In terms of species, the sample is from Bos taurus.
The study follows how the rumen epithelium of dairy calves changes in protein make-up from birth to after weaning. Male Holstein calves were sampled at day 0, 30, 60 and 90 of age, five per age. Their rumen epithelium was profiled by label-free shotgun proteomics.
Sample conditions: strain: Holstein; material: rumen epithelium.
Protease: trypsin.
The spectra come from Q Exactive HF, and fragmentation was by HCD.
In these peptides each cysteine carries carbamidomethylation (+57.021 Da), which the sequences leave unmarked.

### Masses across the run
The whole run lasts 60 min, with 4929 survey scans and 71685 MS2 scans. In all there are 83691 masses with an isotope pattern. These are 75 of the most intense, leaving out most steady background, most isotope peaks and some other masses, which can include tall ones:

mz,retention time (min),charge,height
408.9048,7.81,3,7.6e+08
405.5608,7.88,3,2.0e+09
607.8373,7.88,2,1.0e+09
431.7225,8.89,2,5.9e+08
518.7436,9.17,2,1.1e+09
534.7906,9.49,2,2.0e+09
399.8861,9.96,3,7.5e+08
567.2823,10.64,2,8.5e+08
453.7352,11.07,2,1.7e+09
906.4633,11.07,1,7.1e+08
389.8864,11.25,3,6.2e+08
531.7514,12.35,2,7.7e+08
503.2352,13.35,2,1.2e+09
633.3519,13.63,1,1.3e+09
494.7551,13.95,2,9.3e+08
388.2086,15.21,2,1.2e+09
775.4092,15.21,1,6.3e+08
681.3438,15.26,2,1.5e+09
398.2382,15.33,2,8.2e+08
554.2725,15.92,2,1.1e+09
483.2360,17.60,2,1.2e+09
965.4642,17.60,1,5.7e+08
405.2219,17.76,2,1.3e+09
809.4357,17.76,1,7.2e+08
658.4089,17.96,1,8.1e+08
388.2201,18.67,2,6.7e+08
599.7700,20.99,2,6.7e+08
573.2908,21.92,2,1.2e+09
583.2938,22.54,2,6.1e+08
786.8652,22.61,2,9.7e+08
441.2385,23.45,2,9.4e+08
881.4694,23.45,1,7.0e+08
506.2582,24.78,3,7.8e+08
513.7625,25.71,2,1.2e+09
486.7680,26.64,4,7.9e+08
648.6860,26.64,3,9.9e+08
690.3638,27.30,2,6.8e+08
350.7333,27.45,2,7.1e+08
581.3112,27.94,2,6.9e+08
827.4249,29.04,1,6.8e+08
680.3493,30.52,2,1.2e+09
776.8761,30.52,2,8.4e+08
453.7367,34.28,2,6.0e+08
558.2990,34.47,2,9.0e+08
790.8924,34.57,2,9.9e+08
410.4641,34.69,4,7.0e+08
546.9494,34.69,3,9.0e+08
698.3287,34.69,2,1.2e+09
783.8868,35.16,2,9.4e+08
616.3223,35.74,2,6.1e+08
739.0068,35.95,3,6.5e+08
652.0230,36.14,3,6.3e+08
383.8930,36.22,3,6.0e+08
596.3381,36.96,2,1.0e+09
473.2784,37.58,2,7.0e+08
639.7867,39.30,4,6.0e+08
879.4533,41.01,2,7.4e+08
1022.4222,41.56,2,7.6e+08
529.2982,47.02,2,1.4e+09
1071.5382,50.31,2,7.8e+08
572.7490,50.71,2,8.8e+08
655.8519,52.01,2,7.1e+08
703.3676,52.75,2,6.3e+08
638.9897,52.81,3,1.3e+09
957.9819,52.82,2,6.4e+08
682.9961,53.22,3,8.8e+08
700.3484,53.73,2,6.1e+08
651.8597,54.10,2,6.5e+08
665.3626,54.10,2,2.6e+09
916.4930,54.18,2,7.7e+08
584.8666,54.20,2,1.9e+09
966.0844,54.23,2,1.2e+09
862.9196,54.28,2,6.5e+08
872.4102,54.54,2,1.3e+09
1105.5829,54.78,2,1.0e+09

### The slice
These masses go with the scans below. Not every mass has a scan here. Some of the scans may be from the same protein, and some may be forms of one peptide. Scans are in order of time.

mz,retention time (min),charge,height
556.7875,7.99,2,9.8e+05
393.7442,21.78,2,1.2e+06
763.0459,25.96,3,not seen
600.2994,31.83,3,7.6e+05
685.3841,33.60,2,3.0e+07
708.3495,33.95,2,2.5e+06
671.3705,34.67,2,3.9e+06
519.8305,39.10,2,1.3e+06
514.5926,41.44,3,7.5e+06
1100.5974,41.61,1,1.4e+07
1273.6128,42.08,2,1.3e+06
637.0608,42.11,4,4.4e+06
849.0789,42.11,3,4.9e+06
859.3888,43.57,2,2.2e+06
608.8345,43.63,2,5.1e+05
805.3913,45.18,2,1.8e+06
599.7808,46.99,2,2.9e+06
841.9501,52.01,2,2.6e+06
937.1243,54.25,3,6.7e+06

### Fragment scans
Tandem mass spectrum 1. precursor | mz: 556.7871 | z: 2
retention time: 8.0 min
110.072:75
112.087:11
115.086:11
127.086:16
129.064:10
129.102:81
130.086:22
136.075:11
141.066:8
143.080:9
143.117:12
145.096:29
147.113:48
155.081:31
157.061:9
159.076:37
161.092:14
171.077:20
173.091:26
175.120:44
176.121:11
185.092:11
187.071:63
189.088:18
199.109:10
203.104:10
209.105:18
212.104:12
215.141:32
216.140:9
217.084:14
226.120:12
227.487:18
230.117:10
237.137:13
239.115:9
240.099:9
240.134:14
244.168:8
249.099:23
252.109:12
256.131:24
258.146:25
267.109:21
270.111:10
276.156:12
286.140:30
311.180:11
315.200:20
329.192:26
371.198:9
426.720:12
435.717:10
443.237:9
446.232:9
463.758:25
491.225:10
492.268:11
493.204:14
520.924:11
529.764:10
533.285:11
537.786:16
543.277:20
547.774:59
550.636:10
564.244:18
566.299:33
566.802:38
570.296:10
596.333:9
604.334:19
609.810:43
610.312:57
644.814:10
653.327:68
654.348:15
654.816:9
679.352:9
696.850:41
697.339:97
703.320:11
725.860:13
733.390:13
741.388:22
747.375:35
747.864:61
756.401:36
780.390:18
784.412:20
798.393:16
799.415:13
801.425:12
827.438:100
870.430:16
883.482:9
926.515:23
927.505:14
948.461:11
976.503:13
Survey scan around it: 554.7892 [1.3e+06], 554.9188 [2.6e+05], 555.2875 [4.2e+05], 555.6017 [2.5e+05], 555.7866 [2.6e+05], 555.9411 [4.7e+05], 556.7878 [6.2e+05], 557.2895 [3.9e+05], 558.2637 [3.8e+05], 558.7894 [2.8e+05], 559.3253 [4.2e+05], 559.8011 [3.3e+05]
Peak annotations: 827.438 is y(8), 129.102 is y(1)-H2O, 187.071 is b(2), 147.113 is y(1), 159.076 is a(2), 756.401 is y(7), 747.375 is b(8)-NH3, 286.140 is b(3), 258.146 is a(3), 463.758 is y(9)^2+, 926.515 is y(9), 130.086 is y(1)-NH3, 543.277 is y(5), 112.087 is imm(R-NH3), 948.461 is b(10)-H2O, 570.296 is b(6)
Possible sequences:
1) DAVAGRPPSDK: 0.99
Source protein: Atlastin GTPase 3 (ATL3, A0AAA9TZB6)

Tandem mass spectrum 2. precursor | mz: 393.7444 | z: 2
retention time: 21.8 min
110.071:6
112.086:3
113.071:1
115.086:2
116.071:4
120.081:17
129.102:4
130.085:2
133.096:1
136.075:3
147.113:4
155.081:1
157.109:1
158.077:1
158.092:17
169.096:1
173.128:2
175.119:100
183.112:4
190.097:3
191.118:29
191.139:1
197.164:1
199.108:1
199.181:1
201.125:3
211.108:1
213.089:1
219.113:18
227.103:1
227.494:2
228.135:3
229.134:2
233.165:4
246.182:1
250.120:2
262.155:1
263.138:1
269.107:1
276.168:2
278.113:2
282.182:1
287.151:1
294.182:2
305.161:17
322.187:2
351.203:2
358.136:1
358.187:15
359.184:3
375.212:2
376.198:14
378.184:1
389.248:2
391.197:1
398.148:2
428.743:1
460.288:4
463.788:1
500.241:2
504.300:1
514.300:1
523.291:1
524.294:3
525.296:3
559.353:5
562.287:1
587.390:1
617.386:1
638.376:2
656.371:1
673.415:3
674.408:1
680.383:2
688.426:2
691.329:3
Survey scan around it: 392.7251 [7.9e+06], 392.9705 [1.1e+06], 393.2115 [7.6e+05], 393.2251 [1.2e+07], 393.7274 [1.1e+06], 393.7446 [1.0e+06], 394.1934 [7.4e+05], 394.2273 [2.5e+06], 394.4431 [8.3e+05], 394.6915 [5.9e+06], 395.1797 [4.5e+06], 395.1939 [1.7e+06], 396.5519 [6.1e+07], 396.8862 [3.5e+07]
Peak annotations: 175.119 is y(1), 158.092 is y(1)-NH3, 559.353 is y(5), 460.288 is y(4), 228.135 is b(2), 112.086 is imm(R-NH3), 389.248 is y(3), 276.168 is y(2), 157.109 is y(1)-H2O, 656.371 is y(6)-NH3, 211.108 is b(2)-NH3
Possible sequences:
1) LNVALTR: 0.70
Source protein: Regulator of nonsense transcripts 1 (UPF1, A0AAA9T089), if the peptide is right

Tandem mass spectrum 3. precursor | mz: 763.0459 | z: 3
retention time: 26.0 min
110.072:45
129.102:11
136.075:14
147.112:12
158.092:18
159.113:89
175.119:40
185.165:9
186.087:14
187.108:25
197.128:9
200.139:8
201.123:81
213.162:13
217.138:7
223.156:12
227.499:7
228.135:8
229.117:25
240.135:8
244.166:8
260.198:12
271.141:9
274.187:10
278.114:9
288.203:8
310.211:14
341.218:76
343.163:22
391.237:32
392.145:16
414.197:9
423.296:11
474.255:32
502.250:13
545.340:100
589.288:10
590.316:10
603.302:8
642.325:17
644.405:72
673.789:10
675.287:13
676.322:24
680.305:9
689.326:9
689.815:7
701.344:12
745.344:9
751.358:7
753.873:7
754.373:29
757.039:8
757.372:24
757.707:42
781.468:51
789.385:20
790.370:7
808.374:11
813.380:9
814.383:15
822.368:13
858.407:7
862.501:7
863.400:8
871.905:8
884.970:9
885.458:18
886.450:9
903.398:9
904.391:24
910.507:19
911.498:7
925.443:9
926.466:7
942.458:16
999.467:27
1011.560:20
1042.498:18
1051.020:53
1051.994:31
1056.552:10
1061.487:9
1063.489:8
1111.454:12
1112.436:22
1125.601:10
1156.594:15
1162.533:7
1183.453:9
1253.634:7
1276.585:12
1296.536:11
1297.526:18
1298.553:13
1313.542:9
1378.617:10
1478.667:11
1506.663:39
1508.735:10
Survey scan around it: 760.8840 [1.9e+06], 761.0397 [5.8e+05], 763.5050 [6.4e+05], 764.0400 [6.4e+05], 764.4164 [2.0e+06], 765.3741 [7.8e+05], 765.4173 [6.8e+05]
Peak annotations: 545.340 is y(5), 159.113 is a(2), 201.123 is internal-TV, 644.405 is y(6), 1051.020 is y(18)^2+, 781.468 is y(7), 110.072 is imm(H), 757.707 is precursor-NH3^3+ 13C, 175.119 is y(1), 1506.663 is b(13), 391.237 is y(7)^2+, 999.467 is b(9), 187.108 is b(2), 757.372 is precursor-NH3^3+, 1011.560 is y(9), 910.507 is y(8), 1042.498 is y(18)-NH3^2+, 158.092 is y(1)-NH3, 136.075 is imm(Y), 675.287 is b(6), 822.368 is b(14)^2+, 213.162 is internal-VL, 1276.585 is b(11), 1478.667 is a(13), 1125.601 is y(10), 185.165 is internal-VL-CO, 884.970 is y(15)^2+, 680.305 is b(12)-H2O^2+, 278.114 is internal-NY, 228.135 is internal-IN, 757.039 is precursor-H2O^3+, 288.203 is y(2), 871.905 is b(15)^2+, 200.139 is internal-IN-CO, 1162.533 is b(10)
Possible sequences:
1) SVGCDRPINYNTEHVGTVLR: 0.99
Source protein: Prostaglandin reductase-3 (PTGR3, Q24K16)

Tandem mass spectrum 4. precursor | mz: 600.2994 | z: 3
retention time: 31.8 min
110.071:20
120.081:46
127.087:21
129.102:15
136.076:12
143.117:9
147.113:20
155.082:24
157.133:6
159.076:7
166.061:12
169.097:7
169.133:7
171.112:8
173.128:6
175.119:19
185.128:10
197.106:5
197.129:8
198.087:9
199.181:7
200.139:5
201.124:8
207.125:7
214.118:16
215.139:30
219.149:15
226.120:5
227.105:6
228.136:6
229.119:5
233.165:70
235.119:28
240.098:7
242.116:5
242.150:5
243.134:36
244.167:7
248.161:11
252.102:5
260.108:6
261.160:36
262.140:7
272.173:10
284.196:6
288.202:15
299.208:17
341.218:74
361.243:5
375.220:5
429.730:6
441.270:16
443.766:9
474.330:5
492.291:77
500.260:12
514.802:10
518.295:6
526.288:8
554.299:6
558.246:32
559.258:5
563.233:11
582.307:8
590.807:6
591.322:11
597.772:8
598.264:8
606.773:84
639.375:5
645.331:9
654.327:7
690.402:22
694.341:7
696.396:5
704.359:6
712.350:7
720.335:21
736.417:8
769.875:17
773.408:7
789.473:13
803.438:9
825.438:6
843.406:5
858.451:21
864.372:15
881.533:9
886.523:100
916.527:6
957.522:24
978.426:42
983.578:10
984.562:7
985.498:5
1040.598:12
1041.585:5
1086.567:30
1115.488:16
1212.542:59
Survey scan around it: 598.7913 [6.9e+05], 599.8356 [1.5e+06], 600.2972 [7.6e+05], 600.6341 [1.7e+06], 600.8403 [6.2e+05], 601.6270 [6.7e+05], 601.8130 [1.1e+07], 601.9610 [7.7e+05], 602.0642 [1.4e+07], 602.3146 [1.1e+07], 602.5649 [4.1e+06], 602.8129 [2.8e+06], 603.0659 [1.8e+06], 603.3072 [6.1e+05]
Peak annotations: 606.773 is y(10)^2+, 233.165 is a(2), 1212.542 is y(10), 120.081 is imm(F), 978.426 is y(8), 261.160 is b(2), 558.246 is y(9)^2+, 720.335 is y(13)^2+, 110.071 is imm(H), 175.119 is y(1), 769.875 is y(14)^2+, 1115.488 is y(9), 214.118 is internal-VGG, 288.202 is y(2), 598.264 is y(10)-NH3^2+, 597.772 is y(10)-H2O^2+, 518.295 is y(4), 228.136 is internal-GGI, 704.359 is y(6), 843.406 is y(15)^2+
Possible sequences:
1) IFVGGIPHNCGETELR: 0.99
Source protein: DAZ-associated protein 1 (DAZAP1, A0A3Q1M8V6)

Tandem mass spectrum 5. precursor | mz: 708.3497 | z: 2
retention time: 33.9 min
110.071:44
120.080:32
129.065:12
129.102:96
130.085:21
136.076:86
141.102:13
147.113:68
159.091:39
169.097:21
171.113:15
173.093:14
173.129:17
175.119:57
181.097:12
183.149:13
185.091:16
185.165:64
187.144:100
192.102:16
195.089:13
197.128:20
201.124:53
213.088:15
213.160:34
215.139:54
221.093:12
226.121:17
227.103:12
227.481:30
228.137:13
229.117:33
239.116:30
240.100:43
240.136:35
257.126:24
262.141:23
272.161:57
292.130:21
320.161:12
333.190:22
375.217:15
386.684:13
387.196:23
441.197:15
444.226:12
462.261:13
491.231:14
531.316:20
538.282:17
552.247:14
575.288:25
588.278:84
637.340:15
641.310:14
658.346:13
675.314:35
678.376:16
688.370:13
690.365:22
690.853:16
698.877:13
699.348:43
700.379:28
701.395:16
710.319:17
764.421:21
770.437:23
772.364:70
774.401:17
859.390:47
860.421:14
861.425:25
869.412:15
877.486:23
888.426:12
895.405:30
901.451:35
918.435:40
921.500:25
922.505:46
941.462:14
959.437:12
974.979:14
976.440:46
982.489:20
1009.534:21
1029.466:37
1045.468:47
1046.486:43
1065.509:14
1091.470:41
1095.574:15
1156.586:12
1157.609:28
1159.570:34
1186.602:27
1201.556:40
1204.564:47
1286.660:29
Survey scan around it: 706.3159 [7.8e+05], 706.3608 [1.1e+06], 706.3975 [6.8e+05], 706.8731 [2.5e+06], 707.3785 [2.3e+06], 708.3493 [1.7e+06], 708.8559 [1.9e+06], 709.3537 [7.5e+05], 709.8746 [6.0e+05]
Peak annotations: 187.144 is a(2), 129.102 is y(1)-H2O, 588.278 is y(5), 772.364 is y(7), 147.113 is y(1), 272.161 is b(3), 215.139 is b(2), 1045.468 is y(9), 859.390 is y(8), 699.348 is precursor-H2O^2+, 1201.556 is y(11), 159.091 is imm(W), 675.314 is y(6), 130.085 is y(1)-NH3, 197.128 is b(2)-H2O, 491.231 is y(4), 386.684 is y(7)^2+
Possible sequences:
1) TIGVWSPSPPSCK: 0.99
Source protein: C4b-binding protein alpha chain (C4BPA, Q28065)

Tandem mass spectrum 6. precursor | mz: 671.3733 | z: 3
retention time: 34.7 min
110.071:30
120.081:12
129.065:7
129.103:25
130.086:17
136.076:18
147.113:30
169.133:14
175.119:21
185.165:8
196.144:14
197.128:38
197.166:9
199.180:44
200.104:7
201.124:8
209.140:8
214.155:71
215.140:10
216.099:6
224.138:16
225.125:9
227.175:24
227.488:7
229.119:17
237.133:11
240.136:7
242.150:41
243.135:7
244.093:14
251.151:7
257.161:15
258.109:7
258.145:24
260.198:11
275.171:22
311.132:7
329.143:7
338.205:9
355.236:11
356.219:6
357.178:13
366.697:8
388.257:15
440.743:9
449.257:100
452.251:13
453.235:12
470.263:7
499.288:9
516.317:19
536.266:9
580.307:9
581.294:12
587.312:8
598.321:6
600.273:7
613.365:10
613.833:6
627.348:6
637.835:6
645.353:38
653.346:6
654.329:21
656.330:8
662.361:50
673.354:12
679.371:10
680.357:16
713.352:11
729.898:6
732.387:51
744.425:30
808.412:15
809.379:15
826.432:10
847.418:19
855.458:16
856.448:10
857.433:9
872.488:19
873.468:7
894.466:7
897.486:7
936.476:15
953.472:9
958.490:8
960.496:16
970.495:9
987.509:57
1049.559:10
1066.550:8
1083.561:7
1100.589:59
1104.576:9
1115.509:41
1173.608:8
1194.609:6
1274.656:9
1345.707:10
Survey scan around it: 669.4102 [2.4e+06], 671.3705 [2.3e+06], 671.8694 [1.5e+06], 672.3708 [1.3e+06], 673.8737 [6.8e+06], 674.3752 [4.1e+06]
Peak annotations: none made
Possible sequences: no confident match

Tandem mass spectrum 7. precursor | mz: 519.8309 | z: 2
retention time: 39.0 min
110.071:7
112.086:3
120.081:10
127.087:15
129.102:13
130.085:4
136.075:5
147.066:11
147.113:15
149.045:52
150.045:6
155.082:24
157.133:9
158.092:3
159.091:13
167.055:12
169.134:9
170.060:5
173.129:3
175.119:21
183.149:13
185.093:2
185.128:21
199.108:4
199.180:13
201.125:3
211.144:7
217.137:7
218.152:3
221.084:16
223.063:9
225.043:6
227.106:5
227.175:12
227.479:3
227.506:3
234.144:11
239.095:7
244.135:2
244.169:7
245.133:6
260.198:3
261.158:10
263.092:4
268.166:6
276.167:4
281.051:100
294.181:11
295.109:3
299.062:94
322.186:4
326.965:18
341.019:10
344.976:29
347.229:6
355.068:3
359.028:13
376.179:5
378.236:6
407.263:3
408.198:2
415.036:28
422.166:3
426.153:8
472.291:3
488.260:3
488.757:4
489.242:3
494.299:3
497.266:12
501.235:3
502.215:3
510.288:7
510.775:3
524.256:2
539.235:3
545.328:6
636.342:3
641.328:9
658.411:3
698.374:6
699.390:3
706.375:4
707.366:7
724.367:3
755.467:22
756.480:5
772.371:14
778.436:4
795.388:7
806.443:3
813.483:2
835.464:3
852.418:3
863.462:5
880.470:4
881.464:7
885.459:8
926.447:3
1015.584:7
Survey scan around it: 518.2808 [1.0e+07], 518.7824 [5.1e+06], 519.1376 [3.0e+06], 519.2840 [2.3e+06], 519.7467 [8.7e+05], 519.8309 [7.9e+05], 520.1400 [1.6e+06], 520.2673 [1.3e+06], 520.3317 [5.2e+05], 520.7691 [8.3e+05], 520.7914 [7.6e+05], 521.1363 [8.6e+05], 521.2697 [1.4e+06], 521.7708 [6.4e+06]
Peak annotations: 755.467 is y(7), 185.128 is b(2), 147.113 is y(1), 129.102 is y(1)-H2O, 157.133 is a(2), 244.169 is y(2), 378.236 is y(7)^2+, 545.328 is y(5), 130.085 is y(1)-NH3, 658.411 is y(6)
Possible sequences:
1) LAVPIISTPK: 0.90
Source protein: tryptase (PRSS27, F1N7F5)

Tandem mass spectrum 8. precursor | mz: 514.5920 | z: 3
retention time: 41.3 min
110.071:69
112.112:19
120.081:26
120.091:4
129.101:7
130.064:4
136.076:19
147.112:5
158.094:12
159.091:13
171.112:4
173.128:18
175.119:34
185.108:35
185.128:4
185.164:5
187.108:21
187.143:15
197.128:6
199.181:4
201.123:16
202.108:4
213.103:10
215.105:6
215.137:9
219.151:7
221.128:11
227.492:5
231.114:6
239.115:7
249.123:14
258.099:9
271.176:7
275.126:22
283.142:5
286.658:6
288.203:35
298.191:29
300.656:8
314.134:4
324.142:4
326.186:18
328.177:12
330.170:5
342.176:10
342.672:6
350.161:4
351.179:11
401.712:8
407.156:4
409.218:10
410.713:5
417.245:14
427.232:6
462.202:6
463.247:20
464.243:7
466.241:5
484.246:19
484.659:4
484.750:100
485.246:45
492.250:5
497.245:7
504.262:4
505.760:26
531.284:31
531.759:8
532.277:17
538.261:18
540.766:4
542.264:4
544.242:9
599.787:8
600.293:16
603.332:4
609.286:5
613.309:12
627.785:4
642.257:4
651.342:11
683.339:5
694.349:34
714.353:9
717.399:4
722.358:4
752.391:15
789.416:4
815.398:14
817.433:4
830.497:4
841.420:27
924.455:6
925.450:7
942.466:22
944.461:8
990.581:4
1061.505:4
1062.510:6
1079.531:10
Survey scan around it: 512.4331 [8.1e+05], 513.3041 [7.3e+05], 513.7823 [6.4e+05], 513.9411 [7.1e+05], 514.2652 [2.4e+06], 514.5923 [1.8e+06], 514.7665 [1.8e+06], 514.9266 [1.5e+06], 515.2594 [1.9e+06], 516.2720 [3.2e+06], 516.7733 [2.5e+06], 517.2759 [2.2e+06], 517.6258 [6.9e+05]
Peak annotations: none made
Possible sequences: unassigned

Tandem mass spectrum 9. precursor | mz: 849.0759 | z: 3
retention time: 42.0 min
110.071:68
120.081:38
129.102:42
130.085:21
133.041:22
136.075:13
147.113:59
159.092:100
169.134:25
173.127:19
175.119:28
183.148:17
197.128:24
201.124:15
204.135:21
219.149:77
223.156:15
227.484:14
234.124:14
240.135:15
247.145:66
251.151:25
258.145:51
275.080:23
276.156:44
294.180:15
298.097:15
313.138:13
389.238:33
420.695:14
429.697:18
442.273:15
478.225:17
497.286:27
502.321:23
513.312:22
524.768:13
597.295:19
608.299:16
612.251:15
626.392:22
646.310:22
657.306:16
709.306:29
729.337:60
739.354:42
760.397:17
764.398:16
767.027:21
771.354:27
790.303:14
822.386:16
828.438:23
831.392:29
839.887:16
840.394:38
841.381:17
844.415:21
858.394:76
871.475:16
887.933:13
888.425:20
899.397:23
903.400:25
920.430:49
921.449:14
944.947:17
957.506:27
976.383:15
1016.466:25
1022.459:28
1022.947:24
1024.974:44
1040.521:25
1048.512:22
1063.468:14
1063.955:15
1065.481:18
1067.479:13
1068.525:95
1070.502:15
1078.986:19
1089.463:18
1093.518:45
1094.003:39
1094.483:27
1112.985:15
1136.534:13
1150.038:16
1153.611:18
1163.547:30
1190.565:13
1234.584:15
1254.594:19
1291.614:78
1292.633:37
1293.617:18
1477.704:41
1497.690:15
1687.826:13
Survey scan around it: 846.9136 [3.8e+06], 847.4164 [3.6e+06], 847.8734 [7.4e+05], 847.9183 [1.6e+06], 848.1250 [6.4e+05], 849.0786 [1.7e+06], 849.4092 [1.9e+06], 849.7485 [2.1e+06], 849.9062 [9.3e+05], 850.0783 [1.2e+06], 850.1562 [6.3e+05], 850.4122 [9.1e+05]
Peak annotations: 159.092 is imm(W), 1068.525 is b(9), 1291.614 is y(11), 219.149 is a(2), 858.394 is b(7), 110.071 is imm(H), 247.145 is b(2), 729.337 is y(18)^3+, 147.113 is y(1), 258.145 is y(2)-H2O, 920.430 is y(7), 1093.518 is y(18)^2+, 1024.974 is y(17)^2+, 276.156 is y(2), 739.354 is y(12)^2+, 129.102 is y(1)-H2O, 1477.704 is y(12), 840.394 is b(7)-H2O, 120.081 is imm(F), 389.238 is y(3), 1163.547 is y(9), 1022.459 is b(17)^2+, 497.286 is b(4), 771.354 is b(6), 903.400 is y(7)-NH3, 251.151 is internal-IH, 1016.466 is y(17)-NH3^2+, 275.080 is internal-CN, 502.321 is y(4), 1048.512 is y(8), 133.041 is imm(C(cam)), 646.310 is y(11)^2+, 130.085 is y(1)-NH3, 767.027 is y(19)^3+, 844.415 is y(14)^2+, 1254.594 is b(10), 1078.986 is b(18)^2+, 429.697 is b(7)^2+, 1293.617 is b(11)-H2O, 760.397 is y(6), 478.225 is b(8)^2+, 841.381 is b(7)-NH3, 944.947 is y(16)^2+, 657.306 is b(5), 1150.038 is y(19)^2+, 1070.502 is b(18)-NH3^2+, 223.156 is internal-IH-CO, 298.097 is internal-HC, 1497.690 is b(13), 1234.584 is y(10), 420.695 is b(7)-H2O^2+, 1190.565 is y(20)-H2O^2+, 524.768 is y(8)^2+, 1687.826 is y(14), 887.933 is y(15)^2+
Possible sequences:
1) FVIHCNSPIWGADKCEELLEK: 0.99
Source protein: Core histone macro-H2A (MACROH2A1, A0AAA9TLZ5)

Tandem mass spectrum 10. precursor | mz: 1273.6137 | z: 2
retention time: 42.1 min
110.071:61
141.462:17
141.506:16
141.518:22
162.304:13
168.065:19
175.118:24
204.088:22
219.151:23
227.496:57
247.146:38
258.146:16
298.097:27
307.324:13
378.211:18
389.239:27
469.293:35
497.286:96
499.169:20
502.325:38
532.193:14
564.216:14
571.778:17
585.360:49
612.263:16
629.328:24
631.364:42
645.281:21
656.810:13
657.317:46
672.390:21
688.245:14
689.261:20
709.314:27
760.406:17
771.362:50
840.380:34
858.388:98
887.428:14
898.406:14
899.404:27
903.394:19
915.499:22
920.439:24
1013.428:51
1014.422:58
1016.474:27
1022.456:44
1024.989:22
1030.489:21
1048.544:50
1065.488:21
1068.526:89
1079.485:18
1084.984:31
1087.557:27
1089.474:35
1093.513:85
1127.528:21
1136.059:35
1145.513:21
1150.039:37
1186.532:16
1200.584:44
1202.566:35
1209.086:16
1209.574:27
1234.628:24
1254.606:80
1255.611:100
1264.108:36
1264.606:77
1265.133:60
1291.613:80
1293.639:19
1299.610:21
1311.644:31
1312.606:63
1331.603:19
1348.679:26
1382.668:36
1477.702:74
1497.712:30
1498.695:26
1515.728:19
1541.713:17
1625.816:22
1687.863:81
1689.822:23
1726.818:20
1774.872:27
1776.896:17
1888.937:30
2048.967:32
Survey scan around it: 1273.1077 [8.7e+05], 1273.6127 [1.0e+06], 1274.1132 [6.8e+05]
Peak annotations: 1255.611 is b(10) 13C, 858.388 is b(7), 497.286 is b(4), 1068.526 is b(9), 1093.513 is y(18)^2+, 1687.863 is y(14), 1291.613 is y(11), 1254.606 is b(10), 1264.606 is precursor-NH3^2+, 1477.702 is y(12), 110.071 is imm(H), 771.362 is b(6), 1048.544 is y(8), 657.317 is b(5), 1022.456 is b(17)^2+, 631.364 is y(5), 502.325 is y(4), 247.146 is b(2), 1150.039 is y(19)^2+, 1264.108 is precursor-H2O^2+, 1382.668 is b(12), 469.293 is a(4), 840.380 is b(7)-H2O, 2048.967 is y(17), 1311.644 is b(11), 1084.984 is y(18)-NH3^2+, 1497.712 is b(13), 1888.937 is y(16), 389.239 is y(3), 1016.474 is y(17)-NH3^2+, 1774.872 is y(15), 298.097 is internal-HC, 629.328 is a(5), 920.439 is y(7), 219.151 is a(2), 1625.816 is b(14), 1024.989 is y(17)^2+, 499.169 is internal-HCNS, 1293.639 is b(11)-H2O, 760.406 is y(6), 258.146 is y(2)-H2O
Possible sequences:
1) FVIHCNSPIWGADKCEELLEK with an M+1 precursor: 0.99
Source protein: Core histone macro-H2A (MACROH2A1, A0AAA9TLZ5)

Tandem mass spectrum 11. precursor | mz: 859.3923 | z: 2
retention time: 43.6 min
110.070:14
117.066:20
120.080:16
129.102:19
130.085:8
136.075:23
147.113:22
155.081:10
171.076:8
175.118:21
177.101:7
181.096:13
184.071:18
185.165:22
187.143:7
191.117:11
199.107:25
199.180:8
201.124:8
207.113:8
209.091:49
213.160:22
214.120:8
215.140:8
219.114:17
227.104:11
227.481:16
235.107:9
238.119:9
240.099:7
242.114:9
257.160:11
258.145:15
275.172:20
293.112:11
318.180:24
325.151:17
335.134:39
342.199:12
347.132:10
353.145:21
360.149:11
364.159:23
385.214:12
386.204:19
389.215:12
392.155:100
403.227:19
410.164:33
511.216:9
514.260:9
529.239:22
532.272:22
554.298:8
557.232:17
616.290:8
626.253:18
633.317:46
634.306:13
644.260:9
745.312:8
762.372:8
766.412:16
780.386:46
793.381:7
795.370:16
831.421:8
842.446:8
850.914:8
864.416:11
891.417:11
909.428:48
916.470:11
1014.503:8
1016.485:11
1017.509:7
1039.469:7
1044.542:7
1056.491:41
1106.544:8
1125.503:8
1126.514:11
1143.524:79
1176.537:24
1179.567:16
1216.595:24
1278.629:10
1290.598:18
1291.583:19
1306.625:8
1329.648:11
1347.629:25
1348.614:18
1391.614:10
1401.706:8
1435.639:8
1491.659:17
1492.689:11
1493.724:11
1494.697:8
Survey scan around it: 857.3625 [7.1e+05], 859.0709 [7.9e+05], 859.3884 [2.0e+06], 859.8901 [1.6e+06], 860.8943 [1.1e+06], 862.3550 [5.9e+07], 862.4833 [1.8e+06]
Peak annotations: 1143.524 is y(9), 209.091 is b(2)-H2O, 909.428 is y(7), 633.317 is y(5), 780.386 is y(6), 1056.491 is y(8), 410.164 is b(5)-H2O, 199.107 is a(2), 1347.629 is y(11), 532.272 is y(4), 147.113 is y(1), 353.145 is b(4)-H2O, 275.172 is y(2), 129.102 is y(1)-H2O, 403.227 is y(3), 386.204 is y(3)-NH3, 1290.598 is y(10), 1491.659 is y(13), 557.232 is b(6)-H2O, 120.080 is imm(F), 258.145 is y(2)-NH3, 1126.514 is y(9)-NH3, 227.104 is b(2), 257.160 is y(2)-H2O, 891.417 is y(7)-H2O, 155.081 is internal-PG, 644.260 is b(7)-H2O, 235.107 is internal-FS, 242.114 is internal-PGS, 514.260 is y(4)-H2O, 511.216 is internal-FSFE, 1125.503 is y(9)-H2O, 207.113 is internal-FS-CO, 616.290 is y(5)-NH3, 762.372 is y(6)-H2O, 130.085 is y(1)-NH3, 1039.469 is y(8)-NH3
Possible sequences:
1) EPGSGFSFEFTEQQK: 0.99
Source protein: Medium-chain specific acyl-CoA dehydrogenase, mitochondrial (ACADM, Q3SZB4)
Further peaks fit a co-eluting peptide: VLYEMGPEYSSNVELASFHSTSK [z=3] - 213.160 is b(2), 793.381 is y(7), 864.416 is y(8), 1106.544 is y(10), 1493.724 is y(14)

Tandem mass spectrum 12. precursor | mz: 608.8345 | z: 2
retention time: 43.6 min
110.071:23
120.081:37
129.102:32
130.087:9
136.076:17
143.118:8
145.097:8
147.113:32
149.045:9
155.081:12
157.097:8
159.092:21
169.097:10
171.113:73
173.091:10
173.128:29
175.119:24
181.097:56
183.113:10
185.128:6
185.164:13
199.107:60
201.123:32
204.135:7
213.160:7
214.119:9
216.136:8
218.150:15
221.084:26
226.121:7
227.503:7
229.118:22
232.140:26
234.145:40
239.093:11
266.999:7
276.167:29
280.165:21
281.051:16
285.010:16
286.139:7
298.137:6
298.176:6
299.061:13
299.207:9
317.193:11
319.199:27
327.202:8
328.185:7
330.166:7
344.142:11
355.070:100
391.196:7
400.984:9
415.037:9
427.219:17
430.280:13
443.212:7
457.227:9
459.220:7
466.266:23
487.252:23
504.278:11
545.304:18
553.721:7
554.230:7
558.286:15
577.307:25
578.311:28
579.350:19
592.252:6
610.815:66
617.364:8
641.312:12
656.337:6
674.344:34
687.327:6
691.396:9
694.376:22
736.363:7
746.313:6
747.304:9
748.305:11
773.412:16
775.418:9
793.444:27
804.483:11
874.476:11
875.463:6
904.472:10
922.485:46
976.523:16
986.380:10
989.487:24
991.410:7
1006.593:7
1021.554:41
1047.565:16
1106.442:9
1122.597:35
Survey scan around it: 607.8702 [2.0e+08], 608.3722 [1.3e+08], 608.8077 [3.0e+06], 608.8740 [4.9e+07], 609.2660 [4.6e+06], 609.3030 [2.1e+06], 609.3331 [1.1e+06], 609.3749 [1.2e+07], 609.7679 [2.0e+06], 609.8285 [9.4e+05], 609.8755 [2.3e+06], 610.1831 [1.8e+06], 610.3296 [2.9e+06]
Peak annotations: none made
Possible sequences: not identified

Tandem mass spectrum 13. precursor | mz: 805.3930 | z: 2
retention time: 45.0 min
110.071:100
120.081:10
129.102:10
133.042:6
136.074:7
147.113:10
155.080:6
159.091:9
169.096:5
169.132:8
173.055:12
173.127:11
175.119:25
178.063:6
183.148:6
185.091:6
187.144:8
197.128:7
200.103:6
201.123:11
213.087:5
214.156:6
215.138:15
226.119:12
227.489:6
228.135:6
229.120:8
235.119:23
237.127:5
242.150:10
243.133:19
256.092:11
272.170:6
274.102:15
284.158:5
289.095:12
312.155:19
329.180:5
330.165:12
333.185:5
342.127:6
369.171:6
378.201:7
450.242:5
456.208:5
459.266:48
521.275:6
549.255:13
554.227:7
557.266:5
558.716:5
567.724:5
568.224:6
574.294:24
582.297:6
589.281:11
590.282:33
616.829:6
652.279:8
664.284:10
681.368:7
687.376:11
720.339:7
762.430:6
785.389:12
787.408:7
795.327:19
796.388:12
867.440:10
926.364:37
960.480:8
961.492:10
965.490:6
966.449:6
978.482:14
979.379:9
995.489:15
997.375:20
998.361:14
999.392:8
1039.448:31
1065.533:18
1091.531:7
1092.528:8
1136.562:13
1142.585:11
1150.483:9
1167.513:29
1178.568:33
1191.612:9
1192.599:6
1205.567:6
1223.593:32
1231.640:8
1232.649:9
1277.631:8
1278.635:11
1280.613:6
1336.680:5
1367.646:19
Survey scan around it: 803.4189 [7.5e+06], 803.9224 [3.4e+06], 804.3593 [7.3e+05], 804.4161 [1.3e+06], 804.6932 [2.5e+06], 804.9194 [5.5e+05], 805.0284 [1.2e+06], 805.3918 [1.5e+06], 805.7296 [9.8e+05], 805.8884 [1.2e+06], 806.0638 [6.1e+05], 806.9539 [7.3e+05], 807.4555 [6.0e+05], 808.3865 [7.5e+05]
Peak annotations: 175.119 is y(1), 243.133 is b(2), 1367.646 is y(12), 312.155 is b(3)-H2O, 215.138 is a(2), 549.255 is y(5), 796.388 is precursor-H2O^2+, 330.165 is b(3), 1278.635 is b(11) 13C, 1277.631 is b(11), 1280.613 is y(11), 333.185 is y(3)
Possible sequences:
1) IESIQLM(+15.99)MVSETGR: 0.20
2) IESIQLMM(+15.99)VSETGR: 0.10

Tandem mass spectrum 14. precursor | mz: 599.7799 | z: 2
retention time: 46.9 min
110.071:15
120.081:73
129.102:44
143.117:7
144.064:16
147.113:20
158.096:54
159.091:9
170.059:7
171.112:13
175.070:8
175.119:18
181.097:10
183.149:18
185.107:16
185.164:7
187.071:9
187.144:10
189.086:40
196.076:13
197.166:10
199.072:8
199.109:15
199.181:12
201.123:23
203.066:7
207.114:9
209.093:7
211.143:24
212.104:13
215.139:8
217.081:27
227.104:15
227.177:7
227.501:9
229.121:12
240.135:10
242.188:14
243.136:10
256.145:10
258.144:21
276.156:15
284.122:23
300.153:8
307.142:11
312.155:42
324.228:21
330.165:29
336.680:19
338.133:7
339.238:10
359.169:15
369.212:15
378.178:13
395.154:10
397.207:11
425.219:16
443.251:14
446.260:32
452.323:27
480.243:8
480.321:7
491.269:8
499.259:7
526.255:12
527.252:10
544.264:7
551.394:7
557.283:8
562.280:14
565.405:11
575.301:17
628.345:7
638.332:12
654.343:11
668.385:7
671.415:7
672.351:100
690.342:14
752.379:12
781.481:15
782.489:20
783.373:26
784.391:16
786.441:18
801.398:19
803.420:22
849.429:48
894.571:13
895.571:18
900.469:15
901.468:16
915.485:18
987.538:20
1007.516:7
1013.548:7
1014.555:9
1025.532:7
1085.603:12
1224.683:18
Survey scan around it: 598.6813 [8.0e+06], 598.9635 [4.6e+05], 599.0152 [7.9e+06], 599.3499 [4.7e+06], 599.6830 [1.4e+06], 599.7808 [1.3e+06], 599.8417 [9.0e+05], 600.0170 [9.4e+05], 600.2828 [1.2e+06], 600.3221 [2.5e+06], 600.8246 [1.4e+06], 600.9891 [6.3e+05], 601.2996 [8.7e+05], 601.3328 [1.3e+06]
Peak annotations: 120.081 is imm(F), 849.429 is y(7), 129.102 is y(1)-H2O, 147.113 is y(1), 425.219 is y(7)^2+, 378.178 is y(3), 752.379 is y(6), 638.332 is y(5), 307.142 is y(2), 175.070 is a(2), 491.269 is y(4), 203.066 is b(2)
Possible sequences:
1) DSFPNFLACK: 0.90
Source protein: NADH dehydrogenase [ubiquinone] 1 beta subcomplex subunit 7 (NDUFB7, Q02368)

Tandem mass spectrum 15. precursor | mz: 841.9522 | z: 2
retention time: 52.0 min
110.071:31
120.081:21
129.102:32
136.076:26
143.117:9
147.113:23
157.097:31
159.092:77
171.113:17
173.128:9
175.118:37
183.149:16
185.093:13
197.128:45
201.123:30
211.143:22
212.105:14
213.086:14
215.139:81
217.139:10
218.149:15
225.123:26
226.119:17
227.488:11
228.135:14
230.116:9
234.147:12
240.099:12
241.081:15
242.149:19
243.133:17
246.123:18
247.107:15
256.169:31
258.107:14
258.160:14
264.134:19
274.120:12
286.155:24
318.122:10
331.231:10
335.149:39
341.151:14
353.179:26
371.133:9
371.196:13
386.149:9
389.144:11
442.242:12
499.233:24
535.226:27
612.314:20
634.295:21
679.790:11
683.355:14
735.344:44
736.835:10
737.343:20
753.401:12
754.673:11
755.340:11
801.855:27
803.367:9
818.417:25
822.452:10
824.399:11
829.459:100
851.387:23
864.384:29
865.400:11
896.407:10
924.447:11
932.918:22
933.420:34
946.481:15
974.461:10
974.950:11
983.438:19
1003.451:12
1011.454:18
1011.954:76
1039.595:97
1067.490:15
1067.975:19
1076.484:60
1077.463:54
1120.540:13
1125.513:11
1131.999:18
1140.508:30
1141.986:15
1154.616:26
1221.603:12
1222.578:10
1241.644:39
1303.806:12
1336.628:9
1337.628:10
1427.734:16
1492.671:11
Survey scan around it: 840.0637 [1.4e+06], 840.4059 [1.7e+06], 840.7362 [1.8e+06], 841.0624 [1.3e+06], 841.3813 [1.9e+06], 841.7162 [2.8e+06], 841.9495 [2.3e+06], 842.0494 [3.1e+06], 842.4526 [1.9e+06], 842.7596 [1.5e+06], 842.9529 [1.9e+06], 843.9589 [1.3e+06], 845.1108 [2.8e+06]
Peak annotations: 829.459 is y(7), 1039.595 is y(9), 159.092 is imm(W), 1241.644 is y(11), 129.102 is a(2), 157.097 is b(2), 256.169 is b(3), 201.123 is y(2)-NH3, 1154.616 is y(10), 499.233 is internal-LPQC, 147.113 is y(1), 612.314 is y(11)-H2O^2+, 1427.734 is y(12), 218.149 is y(2), 683.355 is internal-PQCIIA, 442.242 is b(4), 389.144 is internal-WSD, 331.231 is y(3), 386.149 is internal-PQC, 371.133 is internal-WSD-H2O
Possible sequences:
1) GVVWSDPLPQCIIAK: 0.99
Source protein: C4b-binding protein alpha chain (C4BPA, Q28065)

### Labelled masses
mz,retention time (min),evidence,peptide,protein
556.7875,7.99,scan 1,DAVAGRPPSDK,ATL3
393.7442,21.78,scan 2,LNVALTR (uncertain),"UPF1, if the peptide is right"
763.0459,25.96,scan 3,SVGCDRPINYNTEHVGTVLR,PTGR3
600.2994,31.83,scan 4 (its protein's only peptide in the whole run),IFVGGIPHNCGETELR,DAZAP1 (rests on one peptide)
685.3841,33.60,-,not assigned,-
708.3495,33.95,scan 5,TIGVWSPSPPSCK,C4BPA
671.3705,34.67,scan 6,not assigned,-
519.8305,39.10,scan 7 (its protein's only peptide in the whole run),LAVPIISTPK,PRSS27 (rests on one peptide)
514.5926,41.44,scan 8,not assigned,-
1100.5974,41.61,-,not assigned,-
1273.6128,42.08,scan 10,FVIHCNSPIWGADKCEELLEK with an M+1 precursor,MACROH2A1
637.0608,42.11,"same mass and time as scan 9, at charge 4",FVIHCNSPIWGADKCEELLEK,MACROH2A1
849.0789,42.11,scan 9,FVIHCNSPIWGADKCEELLEK,MACROH2A1
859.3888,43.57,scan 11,EPGSGFSFEFTEQQK,ACADM
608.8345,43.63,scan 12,not assigned,-
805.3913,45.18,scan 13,IESIQLM(+15.99)MVSETGR (only a guess),-
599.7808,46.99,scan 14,DSFPNFLACK,NDUFB7
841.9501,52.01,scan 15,GVVWSDPLPQCIIAK,C4BPA
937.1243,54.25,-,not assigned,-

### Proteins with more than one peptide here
- Scans 5 and 15: 2 peptides of C4b-binding protein alpha chain (C4BPA, Q28065). These scans cover residues 159-173 and 223-235 of its 610 residues.